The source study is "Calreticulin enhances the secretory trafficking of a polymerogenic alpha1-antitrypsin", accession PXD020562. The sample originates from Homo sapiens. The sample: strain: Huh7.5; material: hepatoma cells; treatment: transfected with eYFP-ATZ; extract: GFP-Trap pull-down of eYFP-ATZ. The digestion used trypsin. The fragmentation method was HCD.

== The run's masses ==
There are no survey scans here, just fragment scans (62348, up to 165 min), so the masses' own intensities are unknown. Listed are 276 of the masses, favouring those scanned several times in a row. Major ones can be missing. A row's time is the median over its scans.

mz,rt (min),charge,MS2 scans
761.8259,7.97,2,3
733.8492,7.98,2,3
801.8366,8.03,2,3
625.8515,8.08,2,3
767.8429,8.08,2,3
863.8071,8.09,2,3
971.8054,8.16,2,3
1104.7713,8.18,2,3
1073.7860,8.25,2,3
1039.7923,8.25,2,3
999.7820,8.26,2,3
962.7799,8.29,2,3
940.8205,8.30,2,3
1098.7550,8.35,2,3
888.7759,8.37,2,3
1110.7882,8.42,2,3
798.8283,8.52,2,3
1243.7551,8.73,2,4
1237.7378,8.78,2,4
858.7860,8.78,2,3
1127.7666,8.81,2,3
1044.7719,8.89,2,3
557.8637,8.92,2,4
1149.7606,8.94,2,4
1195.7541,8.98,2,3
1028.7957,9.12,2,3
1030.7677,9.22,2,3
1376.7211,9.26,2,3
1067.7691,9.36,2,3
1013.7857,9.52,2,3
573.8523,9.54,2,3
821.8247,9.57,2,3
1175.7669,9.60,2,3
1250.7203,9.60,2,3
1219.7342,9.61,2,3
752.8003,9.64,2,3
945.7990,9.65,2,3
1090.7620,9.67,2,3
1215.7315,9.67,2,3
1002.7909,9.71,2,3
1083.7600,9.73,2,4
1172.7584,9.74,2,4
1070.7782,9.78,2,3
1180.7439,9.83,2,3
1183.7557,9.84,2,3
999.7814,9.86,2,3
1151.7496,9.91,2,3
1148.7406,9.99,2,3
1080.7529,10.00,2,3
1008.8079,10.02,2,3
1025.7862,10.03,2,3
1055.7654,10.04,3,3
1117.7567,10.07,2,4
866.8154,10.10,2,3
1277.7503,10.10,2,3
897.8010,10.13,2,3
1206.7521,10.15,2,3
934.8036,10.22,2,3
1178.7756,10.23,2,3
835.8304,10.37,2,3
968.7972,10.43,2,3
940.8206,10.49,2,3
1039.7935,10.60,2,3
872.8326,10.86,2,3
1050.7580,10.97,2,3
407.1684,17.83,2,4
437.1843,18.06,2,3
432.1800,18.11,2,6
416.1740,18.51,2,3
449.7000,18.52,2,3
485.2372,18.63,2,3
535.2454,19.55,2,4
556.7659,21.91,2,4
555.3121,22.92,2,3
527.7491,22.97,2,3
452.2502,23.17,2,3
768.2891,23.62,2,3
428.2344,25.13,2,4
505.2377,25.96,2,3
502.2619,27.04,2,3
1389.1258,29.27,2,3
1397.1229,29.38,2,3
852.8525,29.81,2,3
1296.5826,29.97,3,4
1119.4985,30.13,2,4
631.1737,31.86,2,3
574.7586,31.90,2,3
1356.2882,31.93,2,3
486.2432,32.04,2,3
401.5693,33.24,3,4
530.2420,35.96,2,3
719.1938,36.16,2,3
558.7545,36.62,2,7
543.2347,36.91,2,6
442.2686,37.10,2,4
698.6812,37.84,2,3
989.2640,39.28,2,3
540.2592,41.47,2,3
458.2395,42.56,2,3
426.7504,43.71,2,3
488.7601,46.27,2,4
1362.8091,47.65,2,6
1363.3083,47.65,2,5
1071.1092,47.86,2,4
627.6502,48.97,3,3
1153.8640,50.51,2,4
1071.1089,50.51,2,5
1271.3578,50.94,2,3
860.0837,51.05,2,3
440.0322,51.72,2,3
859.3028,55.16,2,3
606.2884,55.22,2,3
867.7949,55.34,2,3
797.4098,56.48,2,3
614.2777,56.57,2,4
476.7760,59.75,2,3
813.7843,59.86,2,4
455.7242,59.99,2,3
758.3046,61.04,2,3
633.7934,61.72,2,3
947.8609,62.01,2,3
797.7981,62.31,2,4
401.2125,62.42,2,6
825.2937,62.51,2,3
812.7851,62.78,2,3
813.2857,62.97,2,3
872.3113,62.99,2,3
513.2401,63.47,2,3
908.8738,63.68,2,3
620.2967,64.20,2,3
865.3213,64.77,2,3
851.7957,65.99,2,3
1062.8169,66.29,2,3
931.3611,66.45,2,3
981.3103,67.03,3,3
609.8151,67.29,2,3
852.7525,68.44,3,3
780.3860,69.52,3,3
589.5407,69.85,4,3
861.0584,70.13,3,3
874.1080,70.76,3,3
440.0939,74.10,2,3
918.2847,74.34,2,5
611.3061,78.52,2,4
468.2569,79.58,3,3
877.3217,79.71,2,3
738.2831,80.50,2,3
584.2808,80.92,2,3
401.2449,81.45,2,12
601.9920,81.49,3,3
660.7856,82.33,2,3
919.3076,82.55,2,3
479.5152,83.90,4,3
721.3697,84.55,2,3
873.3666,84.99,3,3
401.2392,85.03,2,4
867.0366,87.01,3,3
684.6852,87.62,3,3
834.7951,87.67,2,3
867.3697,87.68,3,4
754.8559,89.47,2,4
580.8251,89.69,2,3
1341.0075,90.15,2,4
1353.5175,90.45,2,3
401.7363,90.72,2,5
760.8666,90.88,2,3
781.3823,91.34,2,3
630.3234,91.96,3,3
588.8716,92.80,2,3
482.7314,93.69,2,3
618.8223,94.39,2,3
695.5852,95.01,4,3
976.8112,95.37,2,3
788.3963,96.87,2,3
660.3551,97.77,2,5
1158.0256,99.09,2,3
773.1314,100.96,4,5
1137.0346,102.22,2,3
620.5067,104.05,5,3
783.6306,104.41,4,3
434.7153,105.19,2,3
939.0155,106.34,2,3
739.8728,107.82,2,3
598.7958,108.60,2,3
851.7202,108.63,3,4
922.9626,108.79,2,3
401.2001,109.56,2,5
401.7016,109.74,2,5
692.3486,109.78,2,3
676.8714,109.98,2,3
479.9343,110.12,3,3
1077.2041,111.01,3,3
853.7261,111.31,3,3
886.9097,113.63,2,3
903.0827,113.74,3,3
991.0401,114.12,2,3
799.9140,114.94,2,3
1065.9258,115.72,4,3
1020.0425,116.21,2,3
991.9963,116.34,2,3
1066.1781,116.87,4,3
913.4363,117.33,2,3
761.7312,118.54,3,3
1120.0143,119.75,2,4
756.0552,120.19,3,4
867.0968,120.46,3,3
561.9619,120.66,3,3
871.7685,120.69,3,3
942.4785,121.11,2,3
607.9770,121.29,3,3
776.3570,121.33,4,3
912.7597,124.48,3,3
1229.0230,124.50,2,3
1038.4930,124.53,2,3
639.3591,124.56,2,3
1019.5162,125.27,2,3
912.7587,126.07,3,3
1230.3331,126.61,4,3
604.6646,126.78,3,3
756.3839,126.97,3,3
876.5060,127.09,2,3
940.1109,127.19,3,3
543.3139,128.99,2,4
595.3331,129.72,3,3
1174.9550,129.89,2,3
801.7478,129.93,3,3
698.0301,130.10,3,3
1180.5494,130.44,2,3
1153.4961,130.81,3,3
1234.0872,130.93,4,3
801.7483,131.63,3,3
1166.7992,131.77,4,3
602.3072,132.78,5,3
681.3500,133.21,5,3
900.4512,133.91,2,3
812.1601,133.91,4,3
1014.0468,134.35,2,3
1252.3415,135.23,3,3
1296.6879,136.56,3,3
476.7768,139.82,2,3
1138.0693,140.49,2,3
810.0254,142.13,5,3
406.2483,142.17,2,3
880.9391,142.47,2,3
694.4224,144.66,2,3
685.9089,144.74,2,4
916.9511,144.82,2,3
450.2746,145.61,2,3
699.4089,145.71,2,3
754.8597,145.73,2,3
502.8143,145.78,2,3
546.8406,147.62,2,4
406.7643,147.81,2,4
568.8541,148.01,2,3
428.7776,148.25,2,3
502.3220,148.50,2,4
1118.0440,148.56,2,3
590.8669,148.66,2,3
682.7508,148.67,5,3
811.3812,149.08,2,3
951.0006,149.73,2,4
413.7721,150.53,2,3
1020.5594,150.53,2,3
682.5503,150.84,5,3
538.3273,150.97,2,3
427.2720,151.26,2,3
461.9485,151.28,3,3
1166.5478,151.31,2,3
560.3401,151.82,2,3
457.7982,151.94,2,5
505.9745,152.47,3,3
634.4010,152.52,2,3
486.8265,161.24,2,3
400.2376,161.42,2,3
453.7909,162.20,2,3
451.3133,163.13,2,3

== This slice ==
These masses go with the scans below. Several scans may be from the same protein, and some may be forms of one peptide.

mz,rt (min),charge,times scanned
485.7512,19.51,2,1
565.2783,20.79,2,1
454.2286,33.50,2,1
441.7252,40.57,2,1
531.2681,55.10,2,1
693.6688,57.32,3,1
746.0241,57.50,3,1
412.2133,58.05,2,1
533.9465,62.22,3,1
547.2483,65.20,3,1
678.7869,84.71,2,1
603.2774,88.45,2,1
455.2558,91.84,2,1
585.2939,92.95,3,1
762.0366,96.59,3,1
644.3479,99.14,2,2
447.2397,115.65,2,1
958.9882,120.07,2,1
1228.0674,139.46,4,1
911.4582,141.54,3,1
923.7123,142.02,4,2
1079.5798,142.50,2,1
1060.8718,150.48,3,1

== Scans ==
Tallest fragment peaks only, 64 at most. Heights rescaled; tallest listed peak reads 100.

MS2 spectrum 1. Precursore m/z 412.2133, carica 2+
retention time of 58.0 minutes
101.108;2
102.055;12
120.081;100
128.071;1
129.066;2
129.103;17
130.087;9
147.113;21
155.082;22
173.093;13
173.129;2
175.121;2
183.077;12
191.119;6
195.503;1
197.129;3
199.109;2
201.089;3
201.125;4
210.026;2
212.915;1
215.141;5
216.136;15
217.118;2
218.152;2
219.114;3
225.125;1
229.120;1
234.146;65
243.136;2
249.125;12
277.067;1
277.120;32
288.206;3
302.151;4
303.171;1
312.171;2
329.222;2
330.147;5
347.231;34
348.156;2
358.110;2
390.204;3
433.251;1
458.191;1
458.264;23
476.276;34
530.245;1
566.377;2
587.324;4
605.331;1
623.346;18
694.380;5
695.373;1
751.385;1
Peak assignments:
147.113 y1
234.146 y2
347.231 y3
476.276 y4
623.346 y5
312.171 y5++
694.380 y6
201.089 b2
348.156 b3
129.103 y1-H2O
130.087 y1-NH3
216.136 y2-H2O
217.118 y2-NH3
329.222 y3-H2O
458.264 y4-H2O
605.331 y5-H2O
303.171 y5-H2O++
183.077 b2-H2O
330.147 b3-H2O
102.055 a1
173.093 a2
173.129 internal IS-CO
191.119 internal AF-CO
201.125 internal IS
215.141 internal EI-CO
219.114 internal AF
225.125 internal EI-H2O
243.136 internal EI
249.125 internal FE-CO
277.120 internal FE
390.204 internal FEI
101.108 imm(K)
120.081 imm(F)
Best match: EAFEISK
Probability correct: 0.99
Runners-up: -

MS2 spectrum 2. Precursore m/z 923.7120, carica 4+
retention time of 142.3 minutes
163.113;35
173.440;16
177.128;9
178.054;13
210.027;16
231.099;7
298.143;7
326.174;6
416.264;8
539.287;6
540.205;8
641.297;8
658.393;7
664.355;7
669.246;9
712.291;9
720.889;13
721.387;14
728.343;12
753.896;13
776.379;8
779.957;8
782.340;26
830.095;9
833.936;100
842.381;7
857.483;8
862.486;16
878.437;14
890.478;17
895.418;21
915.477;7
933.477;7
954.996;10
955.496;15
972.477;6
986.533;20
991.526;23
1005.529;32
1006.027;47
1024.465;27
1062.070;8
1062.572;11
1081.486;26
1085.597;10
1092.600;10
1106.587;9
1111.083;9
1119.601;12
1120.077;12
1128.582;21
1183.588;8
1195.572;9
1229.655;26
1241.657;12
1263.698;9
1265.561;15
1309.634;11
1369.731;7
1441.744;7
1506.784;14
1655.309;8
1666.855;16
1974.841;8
Peak assignments:
658.393 y5
862.486 y7
991.526 y8
1128.582 y9
1241.657 y10
1369.731 y11
720.889 y12++
1666.855 y14
833.936 y14++
890.478 y15++
954.996 y16++
1005.529 y17++
1062.070 y18++
540.205 b5
669.246 b6
782.340 b7
895.418 b8
1024.465 b9
1081.486 b10
728.343 b13++
231.099 internal TE
298.143 internal PEA
539.287 internal PEAQI
721.387 y12++ isotope
955.496 y16++ isotope
1006.027 y17++ isotope
1062.572 y18++ isotope
Best match: ADTHDEILEGLNFNLTEIPEAQIHEGFQELLR
Probability correct: 0.99
Runners-up: -
Looks chimeric with: YC[Carbamidomethyl]M[Oxidation]QLAQIQEM[Oxidation]IGSVEEQLAQLR (3+, m/z 924.11): y3 416.264, y7 857.483, y8 986.533, y9 1085.597, y11 1229.655

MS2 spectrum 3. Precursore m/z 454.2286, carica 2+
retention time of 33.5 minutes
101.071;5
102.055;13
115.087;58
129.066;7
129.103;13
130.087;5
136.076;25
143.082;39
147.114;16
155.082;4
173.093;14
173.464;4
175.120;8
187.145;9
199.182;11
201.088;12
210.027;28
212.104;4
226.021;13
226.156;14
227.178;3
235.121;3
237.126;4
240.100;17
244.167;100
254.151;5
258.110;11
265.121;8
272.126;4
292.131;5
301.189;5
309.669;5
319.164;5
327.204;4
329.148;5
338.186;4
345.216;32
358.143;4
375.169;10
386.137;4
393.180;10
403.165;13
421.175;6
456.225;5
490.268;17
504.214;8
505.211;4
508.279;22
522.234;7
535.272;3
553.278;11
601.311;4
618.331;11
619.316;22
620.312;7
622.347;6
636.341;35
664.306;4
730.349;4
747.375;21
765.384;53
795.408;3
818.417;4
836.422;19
Peak assignments:
147.114 y1
244.167 y2
345.216 y3
508.279 y4
636.341 y5
765.384 y6
836.422 y7
143.082 b2
272.126 b3
664.306 b6
129.103 y1-H2O
130.087 y1-NH3
226.156 y2-H2O
327.204 y3-H2O
490.268 y4-H2O
618.331 y5-H2O
619.316 y5-NH3
309.669 y5-H2O++
747.375 y6-H2O
818.417 y7-H2O
115.087 a2
173.093 internal AE-CO
201.088 internal AE
237.126 internal YT-CO
240.100 internal EQ-H2O
258.110 internal EQ
265.121 internal YT
292.131 internal QY
329.148 internal AEQ
375.169 internal QYT-H2O
393.180 internal QYT
403.165 internal EQY-H2O
421.175 internal EQY
101.071 imm(Q)
102.055 imm(E)
136.076 imm(Y)
Best match: AAEQYTPK
Probability correct: 0.99
Runners-up: -

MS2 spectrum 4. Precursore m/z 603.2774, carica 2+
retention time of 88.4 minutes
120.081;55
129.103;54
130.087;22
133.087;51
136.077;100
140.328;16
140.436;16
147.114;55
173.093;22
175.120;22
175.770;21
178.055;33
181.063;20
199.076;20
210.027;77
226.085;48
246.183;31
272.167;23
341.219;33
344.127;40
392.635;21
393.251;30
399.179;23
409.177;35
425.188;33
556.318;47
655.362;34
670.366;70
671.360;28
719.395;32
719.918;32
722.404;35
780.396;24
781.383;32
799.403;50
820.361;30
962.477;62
Peak assignments:
147.114 y1
246.183 y2
393.251 y3
556.318 y4
670.366 y5
799.403 y6
962.477 y7
129.103 y1-H2O
130.087 y1-NH3
226.085 b2-H2O
425.188 internal NYF
120.081 imm(F)
136.077 imm(Y)
Best match: ENYENYFVK
Probability correct: 0.99
Runners-up: -

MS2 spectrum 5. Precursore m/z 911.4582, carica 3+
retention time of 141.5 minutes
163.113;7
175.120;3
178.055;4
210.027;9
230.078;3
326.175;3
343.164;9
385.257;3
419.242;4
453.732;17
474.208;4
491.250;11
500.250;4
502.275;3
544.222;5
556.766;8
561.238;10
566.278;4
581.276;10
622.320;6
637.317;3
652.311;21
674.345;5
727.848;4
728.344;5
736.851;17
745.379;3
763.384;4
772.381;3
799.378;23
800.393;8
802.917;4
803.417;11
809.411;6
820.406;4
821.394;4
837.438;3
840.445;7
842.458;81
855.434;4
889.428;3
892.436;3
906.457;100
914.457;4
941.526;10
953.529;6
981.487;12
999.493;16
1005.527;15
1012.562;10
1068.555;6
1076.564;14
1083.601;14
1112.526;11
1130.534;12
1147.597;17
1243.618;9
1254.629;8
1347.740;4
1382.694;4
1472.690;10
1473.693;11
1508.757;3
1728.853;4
Peak assignments:
175.120 y1
419.242 y3
566.278 y4
637.317 y5
809.411 y7
906.457 y8
453.732 y8++
1005.527 y9
1076.564 y10
1147.597 y11
745.379 y14++
1254.629 y23++
581.276 b5
652.311 b6
799.378 b7
999.493 b9
500.250 b9++
1130.534 b10
1243.618 b11
622.320 b11++
1472.690 b13
736.851 b13++
842.458 y8-CH4SO
889.428 y8-NH3
941.526 y9-CH4SO
1012.562 y10-CH4SO
1083.601 y11-CH4SO
981.487 b9-H2O
491.250 b9-H2O++
1112.526 b10-H2O
556.766 b10-H2O++
727.848 b13-H2O++
728.344 b13-NH3++
820.406 b15-NH3++
855.434 b16-H2O++
230.078 internal ND
343.164 internal LND
474.208 internal MLND
1473.693 b13 isotope
Best match: HSQDLAFLSMLNDIAAVPATAM[Oxidation]PFR
Probability correct: 0.99
Runners-up: -

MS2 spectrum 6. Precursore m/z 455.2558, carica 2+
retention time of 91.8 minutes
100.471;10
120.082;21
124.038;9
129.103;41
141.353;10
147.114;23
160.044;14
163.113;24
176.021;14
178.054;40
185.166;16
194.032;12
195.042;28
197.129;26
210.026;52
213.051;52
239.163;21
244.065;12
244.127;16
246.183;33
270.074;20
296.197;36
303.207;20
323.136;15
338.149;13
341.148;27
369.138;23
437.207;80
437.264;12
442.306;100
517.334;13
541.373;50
Peak assignments:
147.114 y1
246.183 y2
442.306 y4
541.373 y5
213.051 b2
270.074 b3
369.138 b4
129.103 y1-H2O
195.042 b2-H2O
341.148 a4
296.197 internal VVP
Best match: DN[Ammonia-loss]GVVPVVK
Probability correct: 0.75
Runners-up: -

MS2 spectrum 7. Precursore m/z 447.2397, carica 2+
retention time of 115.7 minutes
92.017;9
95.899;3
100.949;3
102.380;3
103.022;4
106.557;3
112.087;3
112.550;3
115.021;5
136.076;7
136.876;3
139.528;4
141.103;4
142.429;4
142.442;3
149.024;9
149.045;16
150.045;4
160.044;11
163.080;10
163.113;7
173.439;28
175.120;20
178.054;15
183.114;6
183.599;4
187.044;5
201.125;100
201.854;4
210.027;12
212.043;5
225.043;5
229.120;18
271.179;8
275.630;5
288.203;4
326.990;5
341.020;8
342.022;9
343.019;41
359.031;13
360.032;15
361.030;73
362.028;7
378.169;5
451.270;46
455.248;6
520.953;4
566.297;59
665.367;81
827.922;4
Peak assignments:
175.120 y1
288.203 y2
451.270 y3
566.297 y4
665.367 y5
229.120 b2
271.179 y2-NH3
201.125 a2
378.169 internal VDY
112.087 imm(R-NH3)
136.076 imm(Y)
Best match: DLVDYLR
Probability correct: 0.99
Runners-up: -

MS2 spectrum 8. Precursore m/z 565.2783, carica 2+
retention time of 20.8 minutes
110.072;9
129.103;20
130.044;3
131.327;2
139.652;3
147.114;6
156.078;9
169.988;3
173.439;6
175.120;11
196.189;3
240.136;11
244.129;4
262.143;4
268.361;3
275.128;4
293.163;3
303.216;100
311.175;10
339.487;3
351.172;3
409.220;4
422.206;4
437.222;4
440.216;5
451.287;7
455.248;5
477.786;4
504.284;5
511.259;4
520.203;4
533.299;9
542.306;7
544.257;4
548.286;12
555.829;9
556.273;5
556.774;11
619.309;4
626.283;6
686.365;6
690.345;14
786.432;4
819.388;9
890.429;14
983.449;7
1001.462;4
Peak assignments:
147.114 y1
262.143 y2
504.284 y4
619.309 y5
690.345 y6
819.388 y7
890.429 y8
240.136 b2
311.175 b3
440.216 b4
511.259 b5
626.283 b6
983.449 b9
129.103 y1-H2O
244.129 y2-H2O
293.163 b3-H2O
422.206 b4-H2O
556.273 parent-H2O++
556.774 parent-NH3++
Best match: [Gln->pyro-Glu]-QKAEADKNDK
Probability correct: 0.99
Runners-up: -

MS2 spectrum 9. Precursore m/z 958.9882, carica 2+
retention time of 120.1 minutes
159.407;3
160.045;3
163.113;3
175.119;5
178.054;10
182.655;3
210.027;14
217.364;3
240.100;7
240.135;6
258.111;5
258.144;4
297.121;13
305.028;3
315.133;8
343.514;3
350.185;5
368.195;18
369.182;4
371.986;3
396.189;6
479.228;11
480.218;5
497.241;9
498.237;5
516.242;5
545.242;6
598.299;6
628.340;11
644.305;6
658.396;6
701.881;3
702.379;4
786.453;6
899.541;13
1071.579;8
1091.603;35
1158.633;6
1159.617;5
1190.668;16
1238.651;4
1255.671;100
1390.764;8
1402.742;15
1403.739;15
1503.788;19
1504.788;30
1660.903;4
Peak assignments:
175.119 y1
658.396 y5
786.453 y6
899.541 y7
1071.579 y9
1158.633 y10
1255.671 y11
628.340 y11++
1402.742 y12
701.881 y12++
1503.788 y13
258.111 b2
315.133 b3
1238.651 y11-NH3
240.100 b2-H2O
297.121 b3-H2O
396.189 b4-H2O
497.241 b5-H2O
644.305 b6-H2O
702.379 y12++ isotope
1403.739 y12 isotope
1504.788 y13 isotope
Best match: EQGVTFPSGDIQEQLIR
Probability correct: 0.99
Runners-up: -

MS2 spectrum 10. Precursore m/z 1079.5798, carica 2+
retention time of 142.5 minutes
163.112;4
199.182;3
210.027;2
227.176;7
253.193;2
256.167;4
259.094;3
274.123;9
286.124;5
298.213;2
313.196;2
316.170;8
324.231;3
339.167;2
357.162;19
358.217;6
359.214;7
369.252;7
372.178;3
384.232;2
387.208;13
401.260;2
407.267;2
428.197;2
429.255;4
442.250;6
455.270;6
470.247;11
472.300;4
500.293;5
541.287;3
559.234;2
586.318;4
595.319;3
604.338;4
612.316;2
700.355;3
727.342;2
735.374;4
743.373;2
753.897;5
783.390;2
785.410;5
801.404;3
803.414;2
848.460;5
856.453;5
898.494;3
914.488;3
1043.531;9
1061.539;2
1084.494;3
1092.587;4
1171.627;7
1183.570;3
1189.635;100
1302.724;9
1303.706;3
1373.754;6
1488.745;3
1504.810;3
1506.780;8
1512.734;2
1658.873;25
Peak assignments:
604.338 y5
735.374 y6
848.460 y7
1092.587 y9
1189.635 y10
595.319 y10++
1302.724 y11
1373.754 y12
1504.810 y13
1658.873 y15
227.176 b2
358.217 b3
429.255 b4
500.293 b5
785.410 b8
856.453 b9
586.318 y5-H2O
1171.627 y10-H2O
199.182 a2
401.260 a4
472.300 a5
274.123 internal MAA
286.124 internal PGM
316.170 internal LMA
357.162 internal APGM
387.208 internal LMAA
455.270 internal IPPF
470.247 internal PGMAI
700.355 internal PPFIMN
Best match: ILMAAPGMAIPPFIMNTLEK
Probability correct: 0.99
Runners-up: -

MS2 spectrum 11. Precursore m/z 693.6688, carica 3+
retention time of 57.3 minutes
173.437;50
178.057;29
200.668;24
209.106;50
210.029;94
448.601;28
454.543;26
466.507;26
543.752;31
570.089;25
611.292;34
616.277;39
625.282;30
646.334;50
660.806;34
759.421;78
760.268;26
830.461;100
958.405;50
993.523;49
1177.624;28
Peak assignments: none
Best match: none found

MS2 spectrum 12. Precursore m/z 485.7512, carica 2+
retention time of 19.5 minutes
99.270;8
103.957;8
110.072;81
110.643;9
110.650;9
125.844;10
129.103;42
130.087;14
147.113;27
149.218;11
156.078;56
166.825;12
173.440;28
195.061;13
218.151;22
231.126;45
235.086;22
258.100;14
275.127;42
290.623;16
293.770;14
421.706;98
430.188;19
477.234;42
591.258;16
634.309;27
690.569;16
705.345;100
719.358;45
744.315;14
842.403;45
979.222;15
Peak assignments:
147.113 y1
634.309 y5
705.345 y6
842.403 y7
421.706 y7++
129.103 y1-H2O
130.087 y1-NH3
477.234 parent-NH3++
110.072 imm(H)
Best match: KHATEQEK
Probability correct: 0.98
Runners-up: -

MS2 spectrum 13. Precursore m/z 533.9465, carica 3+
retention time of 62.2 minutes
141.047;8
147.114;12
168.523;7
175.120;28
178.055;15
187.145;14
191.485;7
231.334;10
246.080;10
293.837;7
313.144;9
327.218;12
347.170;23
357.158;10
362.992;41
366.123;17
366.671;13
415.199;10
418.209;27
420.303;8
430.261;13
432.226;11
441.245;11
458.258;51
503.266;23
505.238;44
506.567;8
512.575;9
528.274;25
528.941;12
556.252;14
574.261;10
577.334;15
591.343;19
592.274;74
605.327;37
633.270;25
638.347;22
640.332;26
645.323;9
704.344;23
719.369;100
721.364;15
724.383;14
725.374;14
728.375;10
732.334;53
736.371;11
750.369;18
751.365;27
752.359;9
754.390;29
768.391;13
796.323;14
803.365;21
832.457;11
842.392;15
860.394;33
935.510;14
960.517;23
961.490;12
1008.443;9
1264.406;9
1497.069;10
Peak assignments:
147.114 y1
503.266 y3
640.332 y4
768.391 y5
441.245 y6++
327.218 b3
458.258 b4
605.327 b5
719.369 b6
832.457 b7
960.517 b8
751.365 y5-NH3
430.261 a4
577.334 a5
528.274 parent-NH3+++
Best match: RLGMFNIQHC[Carbamidomethyl]K[Crotonyl]K
Probability correct: 0.80
Runners-up: RLGMFNIQHC[Carbamidomethyl]KK[Crotonyl] (0.10)
Localization is not certain.

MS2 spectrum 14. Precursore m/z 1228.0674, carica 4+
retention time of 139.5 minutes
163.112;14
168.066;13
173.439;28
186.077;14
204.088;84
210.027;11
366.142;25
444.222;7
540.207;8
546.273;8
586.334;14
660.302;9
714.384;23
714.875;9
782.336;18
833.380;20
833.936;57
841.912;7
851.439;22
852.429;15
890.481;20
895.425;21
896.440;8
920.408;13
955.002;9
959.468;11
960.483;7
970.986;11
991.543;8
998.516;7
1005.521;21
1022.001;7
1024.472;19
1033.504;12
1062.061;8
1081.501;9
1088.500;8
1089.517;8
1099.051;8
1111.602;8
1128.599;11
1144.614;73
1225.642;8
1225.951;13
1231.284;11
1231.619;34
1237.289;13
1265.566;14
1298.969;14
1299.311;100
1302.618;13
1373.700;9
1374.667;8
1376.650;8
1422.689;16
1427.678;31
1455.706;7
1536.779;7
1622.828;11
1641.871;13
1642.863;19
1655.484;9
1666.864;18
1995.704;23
Peak assignments:
1128.599 y9
1666.864 y14
833.936 y14++
890.481 y15++
955.002 y16++
1005.521 y17++
1062.061 y18++
540.207 b5
782.336 b7
895.425 b8
1024.472 b9
1081.501 b10
841.912 b15++
168.066 ox HexNAc-2H2O
186.077 ox HexNAc-H2O
204.088 ox HexNAc
366.142 ox HexHexNAc
1231.284 Y0+++
1298.969 Y1+++
1231.619 Y0+++ isotope
1299.311 Y1+++ isotope
Best match: ADTHDEILEGLNFN[Glycan:HexNAc2Hex5]LTEIPEAQIHEGFQELLR picked at isotope +1
Probability correct: 0.90
Runners-up: -

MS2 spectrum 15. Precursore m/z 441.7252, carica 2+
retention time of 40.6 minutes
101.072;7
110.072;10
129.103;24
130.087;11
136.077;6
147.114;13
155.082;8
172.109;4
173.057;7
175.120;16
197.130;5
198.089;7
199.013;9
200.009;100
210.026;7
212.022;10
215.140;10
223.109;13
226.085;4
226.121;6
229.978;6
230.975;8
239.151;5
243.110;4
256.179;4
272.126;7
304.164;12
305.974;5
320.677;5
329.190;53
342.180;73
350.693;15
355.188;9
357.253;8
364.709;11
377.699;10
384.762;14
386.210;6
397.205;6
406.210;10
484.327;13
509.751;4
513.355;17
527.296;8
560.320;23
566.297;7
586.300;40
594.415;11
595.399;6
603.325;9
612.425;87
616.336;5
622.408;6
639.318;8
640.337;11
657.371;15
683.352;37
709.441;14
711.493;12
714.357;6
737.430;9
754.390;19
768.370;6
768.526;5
Peak assignments:
147.114 y1
320.677 y5++
754.390 y6
377.699 y6++
243.110 b2
129.103 y1-H2O
130.087 y1-NH3
226.085 b2-NH3
101.072 a1
136.077 imm(Y)
Best match: QNRSYSK
Probability correct: 0.55
Runners-up: -

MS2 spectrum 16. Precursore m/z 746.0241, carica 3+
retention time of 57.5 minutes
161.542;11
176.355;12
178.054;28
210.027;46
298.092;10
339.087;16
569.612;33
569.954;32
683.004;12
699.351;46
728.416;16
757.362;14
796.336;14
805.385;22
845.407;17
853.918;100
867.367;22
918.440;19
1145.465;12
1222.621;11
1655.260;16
Peak assignments:
699.351 y15++
805.385 y17++
853.918 y18++
918.440 y19++
845.407 y18-NH3++
Best match: ASLEEPPDGPSAGQATGPGEGRR
Probability correct: 0.60
Runners-up: -

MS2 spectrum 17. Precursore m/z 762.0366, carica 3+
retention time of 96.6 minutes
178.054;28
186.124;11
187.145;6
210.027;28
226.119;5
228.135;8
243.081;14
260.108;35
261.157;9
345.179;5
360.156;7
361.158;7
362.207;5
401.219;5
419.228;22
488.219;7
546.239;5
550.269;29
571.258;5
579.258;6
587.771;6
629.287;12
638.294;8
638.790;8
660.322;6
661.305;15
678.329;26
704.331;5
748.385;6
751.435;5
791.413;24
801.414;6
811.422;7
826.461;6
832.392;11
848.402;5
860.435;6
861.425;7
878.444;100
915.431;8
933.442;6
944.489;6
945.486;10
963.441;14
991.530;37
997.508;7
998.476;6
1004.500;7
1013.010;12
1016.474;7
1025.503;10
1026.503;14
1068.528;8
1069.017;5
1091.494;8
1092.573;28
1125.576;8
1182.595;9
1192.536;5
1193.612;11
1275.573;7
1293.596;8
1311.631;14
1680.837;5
Peak assignments:
261.157 y2
362.207 y3
419.228 y4
550.269 y5
678.329 y6
791.413 y7
878.444 y8
991.530 y9
1092.573 y10
1680.837 y15
1013.010 y18++
260.108 b2
361.158 b3
848.402 b7
963.441 b8
1091.494 b9
1192.536 b10
1293.596 b11
933.442 b16++
345.179 y3-NH3
401.219 y4-H2O
660.322 y6-H2O
661.305 y6-NH3
860.435 y8-H2O
861.425 y8-NH3
1004.500 y18-NH3++
1068.528 y19-NH3++
243.081 b2-NH3
587.771 b10-H2O++
1275.573 b11-H2O
638.294 b11-H2O++
638.790 b11-NH3++
360.156 internal PFD
488.219 internal PFDQ
Best match: MQTDKPFDQTTISLQMGTNK
Probability correct: 0.99
Runners-up: -

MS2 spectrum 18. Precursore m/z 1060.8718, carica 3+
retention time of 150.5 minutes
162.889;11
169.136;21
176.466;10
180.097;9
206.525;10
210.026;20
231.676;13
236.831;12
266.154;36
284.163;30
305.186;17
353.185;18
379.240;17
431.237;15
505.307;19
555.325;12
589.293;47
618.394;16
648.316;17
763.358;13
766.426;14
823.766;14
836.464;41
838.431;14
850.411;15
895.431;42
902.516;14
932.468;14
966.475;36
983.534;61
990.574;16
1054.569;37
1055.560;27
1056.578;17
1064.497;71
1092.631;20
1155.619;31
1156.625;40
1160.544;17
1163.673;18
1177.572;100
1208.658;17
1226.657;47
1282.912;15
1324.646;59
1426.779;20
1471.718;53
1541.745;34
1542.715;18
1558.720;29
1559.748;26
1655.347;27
Peak assignments:
305.186 y3
505.307 y5
618.394 y6
836.464 y8
983.534 y9
1054.569 y10
1155.619 y11
1226.657 y12
1426.779 y14
648.316 b6
1064.497 b10
1177.572 b11
589.293 b11++
1324.646 b12
1471.718 b13
990.574 y10-CH4SO
1208.658 y12-H2O
1160.544 b11-NH3
266.154 internal SPV-H2O
284.163 internal SPV
431.237 internal FSPV
1156.625 y11 isotope
Best match: [Gln->pyro-Glu]-QLAHQSNSTNIFFSPVSIATAFAM[Oxidation]LSLGTK
Probability correct: 0.99
Runners-up: -

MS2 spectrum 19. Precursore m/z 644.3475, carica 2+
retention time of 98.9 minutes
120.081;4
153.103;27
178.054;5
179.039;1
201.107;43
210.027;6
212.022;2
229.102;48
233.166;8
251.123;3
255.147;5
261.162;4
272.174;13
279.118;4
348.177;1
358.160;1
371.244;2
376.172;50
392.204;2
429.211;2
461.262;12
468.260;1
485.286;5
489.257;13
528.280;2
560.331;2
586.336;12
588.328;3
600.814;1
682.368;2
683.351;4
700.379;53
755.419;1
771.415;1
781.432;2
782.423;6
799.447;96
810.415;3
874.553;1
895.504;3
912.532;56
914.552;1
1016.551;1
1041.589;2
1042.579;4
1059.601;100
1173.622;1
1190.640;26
Peak assignments:
272.174 y2
371.244 y3
485.286 y4
586.336 y5
700.379 y6
799.447 y7
912.532 y8
1059.601 y9
1190.640 y10
229.102 b2
376.172 b3
489.257 b4
588.328 b5
255.147 y2-NH3
468.260 y4-NH3
682.368 y6-H2O
683.351 y6-NH3
781.432 y7-H2O
782.423 y7-NH3
895.504 y8-NH3
1041.589 y9-H2O
1042.579 y9-NH3
1173.622 y10-NH3
358.160 b3-H2O
201.107 a2
348.177 a3
461.262 a4
560.331 a5
233.166 internal FI-CO
251.123 internal MF-CO
261.162 internal FI
279.118 internal MF
392.204 internal MFI
429.211 internal VNTN
120.081 imm(F)
Best match: PMFIVNTNVPR
Probability correct: 0.99
Runners-up: -

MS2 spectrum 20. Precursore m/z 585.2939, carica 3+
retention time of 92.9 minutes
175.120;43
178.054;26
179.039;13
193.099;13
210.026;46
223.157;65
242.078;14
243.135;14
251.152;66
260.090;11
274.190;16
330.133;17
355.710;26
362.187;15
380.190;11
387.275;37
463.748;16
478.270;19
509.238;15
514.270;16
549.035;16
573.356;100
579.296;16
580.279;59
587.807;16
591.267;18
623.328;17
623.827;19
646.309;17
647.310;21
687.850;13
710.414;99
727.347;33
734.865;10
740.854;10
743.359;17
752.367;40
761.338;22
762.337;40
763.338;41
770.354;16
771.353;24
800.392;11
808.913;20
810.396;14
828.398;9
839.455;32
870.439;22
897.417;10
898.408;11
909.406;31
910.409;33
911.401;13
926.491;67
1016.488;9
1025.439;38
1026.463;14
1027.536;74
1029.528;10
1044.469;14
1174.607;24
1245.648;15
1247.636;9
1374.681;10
Peak assignments:
175.120 y1
274.190 y2
387.275 y3
573.356 y4
710.414 y5
355.710 y5++
839.455 y6
926.491 y7
463.748 y7++
1027.536 y8
514.270 y8++
1174.607 y9
587.807 y9++
1245.648 y10
623.328 y10++
1374.681 y11
687.850 y11++
752.367 y12++
808.913 y13++
251.152 b2
380.190 b3
509.238 b4
580.279 b5
727.347 b6
828.398 b7
1044.469 b9
591.267 b10++
740.854 b12++
743.359 y12-H2O++
800.392 y13-NH3++
362.187 b3-H2O
810.396 b7-H2O
897.417 b8-H2O
1026.463 b9-H2O
223.157 a2
579.296 parent-H2O+++
243.135 internal LE
330.133 internal EEA
623.827 y10++ isotope
Best match: HLEEAFTSEHWLVR
Probability correct: 0.99
Runners-up: -

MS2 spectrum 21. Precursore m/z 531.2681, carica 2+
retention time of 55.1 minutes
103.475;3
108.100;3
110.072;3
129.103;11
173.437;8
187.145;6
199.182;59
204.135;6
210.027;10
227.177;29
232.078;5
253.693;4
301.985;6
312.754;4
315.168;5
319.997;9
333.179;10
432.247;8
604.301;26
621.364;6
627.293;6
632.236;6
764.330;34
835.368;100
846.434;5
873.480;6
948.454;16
Peak assignments:
204.135 y2
333.179 y3
432.247 y4
604.301 y6
764.330 y7
835.368 y8
948.454 y9
227.177 b2
129.103 y1-H2O
315.168 y3-H2O
199.182 a2
232.078 internal AC[Carbamidomethyl]
Best match: LLAC[Carbamidomethyl]GDVEGK
Probability correct: 0.99
Runners-up: -

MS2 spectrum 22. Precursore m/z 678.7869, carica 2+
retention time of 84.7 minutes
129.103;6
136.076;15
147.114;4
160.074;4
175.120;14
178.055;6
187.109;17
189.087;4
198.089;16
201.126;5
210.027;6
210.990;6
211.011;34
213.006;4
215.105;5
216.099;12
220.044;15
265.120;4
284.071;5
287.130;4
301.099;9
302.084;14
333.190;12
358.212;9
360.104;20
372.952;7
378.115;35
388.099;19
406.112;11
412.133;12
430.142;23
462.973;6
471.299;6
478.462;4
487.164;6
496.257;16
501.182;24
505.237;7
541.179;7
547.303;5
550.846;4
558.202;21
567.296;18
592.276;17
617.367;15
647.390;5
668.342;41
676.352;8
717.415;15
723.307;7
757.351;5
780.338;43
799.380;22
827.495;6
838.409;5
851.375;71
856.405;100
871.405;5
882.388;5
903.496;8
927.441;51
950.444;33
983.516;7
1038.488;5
Peak assignments:
175.120 y1
333.190 y3
496.257 y4
567.296 y5
668.342 y6
799.380 y7
856.405 y8
927.441 y9
430.142 b4
501.182 b5
558.202 b6
301.099 b3-H2O
412.133 b4-H2O
541.179 b6-NH3
136.076 imm(Y)
Best match: C[Carbamidomethyl]ASQ[Ammonia-loss]AGMTAYGTR
Probability correct: 0.60
Runners-up: -

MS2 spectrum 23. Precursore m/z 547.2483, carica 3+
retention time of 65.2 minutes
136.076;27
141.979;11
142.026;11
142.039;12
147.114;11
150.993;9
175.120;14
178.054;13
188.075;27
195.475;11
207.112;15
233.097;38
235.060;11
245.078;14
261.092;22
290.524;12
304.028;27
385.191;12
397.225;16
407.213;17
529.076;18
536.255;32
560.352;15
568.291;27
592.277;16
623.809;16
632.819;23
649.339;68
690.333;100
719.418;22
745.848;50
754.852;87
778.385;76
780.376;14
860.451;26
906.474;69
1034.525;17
Peak assignments:
175.120 y1
407.213 y3
536.255 y4
649.339 y5
778.385 y6
906.474 y7
1034.525 y8
568.291 y9++
632.819 y10++
690.333 y11++
754.852 y12++
261.092 b2
623.809 y10-H2O++
745.848 y12-H2O++
233.097 a2
245.078 internal ED
Best match: MEDETQKELETMR
Probability correct: 0.99
Runners-up: -

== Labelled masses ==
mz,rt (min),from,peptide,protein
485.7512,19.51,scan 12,KHATEQEK,STT3B
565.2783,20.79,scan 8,[Gln->pyro-Glu]-QKAEADKNDK,HSP90AB1 (or a close relative)
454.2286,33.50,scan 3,AAEQYTPK,FASN
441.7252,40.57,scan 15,QNRSYSK (uncertain),"MIF, if the peptide is right"
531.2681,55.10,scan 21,LLAC[Carbamidomethyl]GDVEGK,CWF19L1
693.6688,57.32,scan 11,unassigned,-
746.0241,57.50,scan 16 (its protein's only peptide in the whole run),ASLEEPPDGPSAGQATGPGEGRR (uncertain),"PTDSS2, if the peptide is right (rests on one peptide)"
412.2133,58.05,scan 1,EAFEISK,YWHAH (or a close relative)
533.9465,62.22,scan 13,RLGMFNIQHC[Carbamidomethyl]K[Crotonyl]K (site uncertain),SERPINA1
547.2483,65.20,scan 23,MEDETQKELETMR,PITPNB
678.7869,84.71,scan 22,C[Carbamidomethyl]ASQ[Ammonia-loss]AGMTAYGTR (uncertain),"CNN3, if the peptide is right"
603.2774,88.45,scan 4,ENYENYFVK,QRSL1
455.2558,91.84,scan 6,DN[Ammonia-loss]GVVPVVK (uncertain),"LARS1, if the peptide is right"
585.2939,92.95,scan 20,HLEEAFTSEHWLVR,STT3B
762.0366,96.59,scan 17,MQTDKPFDQTTISLQMGTNK,CNN3
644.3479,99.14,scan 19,PMFIVNTNVPR,MIF
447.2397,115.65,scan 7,DLVDYLR,SPTLC3
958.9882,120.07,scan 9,EQGVTFPSGDIQEQLIR,FASN
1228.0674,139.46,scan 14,ADTHDEILEGLNFN[Glycan:HexNAc2Hex5]LTEIPEAQIHEGFQELLR picked at isotope +1,SERPINA1
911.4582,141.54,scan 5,HSQDLAFLSMLNDIAAVPATAM[Oxidation]PFR,FASN
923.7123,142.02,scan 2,ADTHDEILEGLNFNLTEIPEAQIHEGFQELLR,SERPINA1
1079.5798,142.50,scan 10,ILMAAPGMAIPPFIMNTLEK,SFXN1
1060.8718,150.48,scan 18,[Gln->pyro-Glu]-QLAHQSNSTNIFFSPVSIATAFAM[Oxidation]LSLGTK,SERPINA1

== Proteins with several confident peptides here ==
- Scans 2, 13, 14 and 18: 3 peptides of Alpha-1-antitrypsin (SERPINA1, P01009). These scans cover residues 64-125 and 247-258 of its 418 residues.
- Scans 3, 5 and 9: 3 peptides of Fatty acid synthase (FASN, P49327). These scans cover residues 258-274, 444-468 and 2429-2436 of its 2511 residues.
- Scans 12 and 20: 2 peptides of Dolichyl-diphosphooligosaccharide--protein glycosyltransferase subunit STT3B (STT3B, Q8TCJ2). These scans cover residues 519-526 and 755-768 of its 826 residues.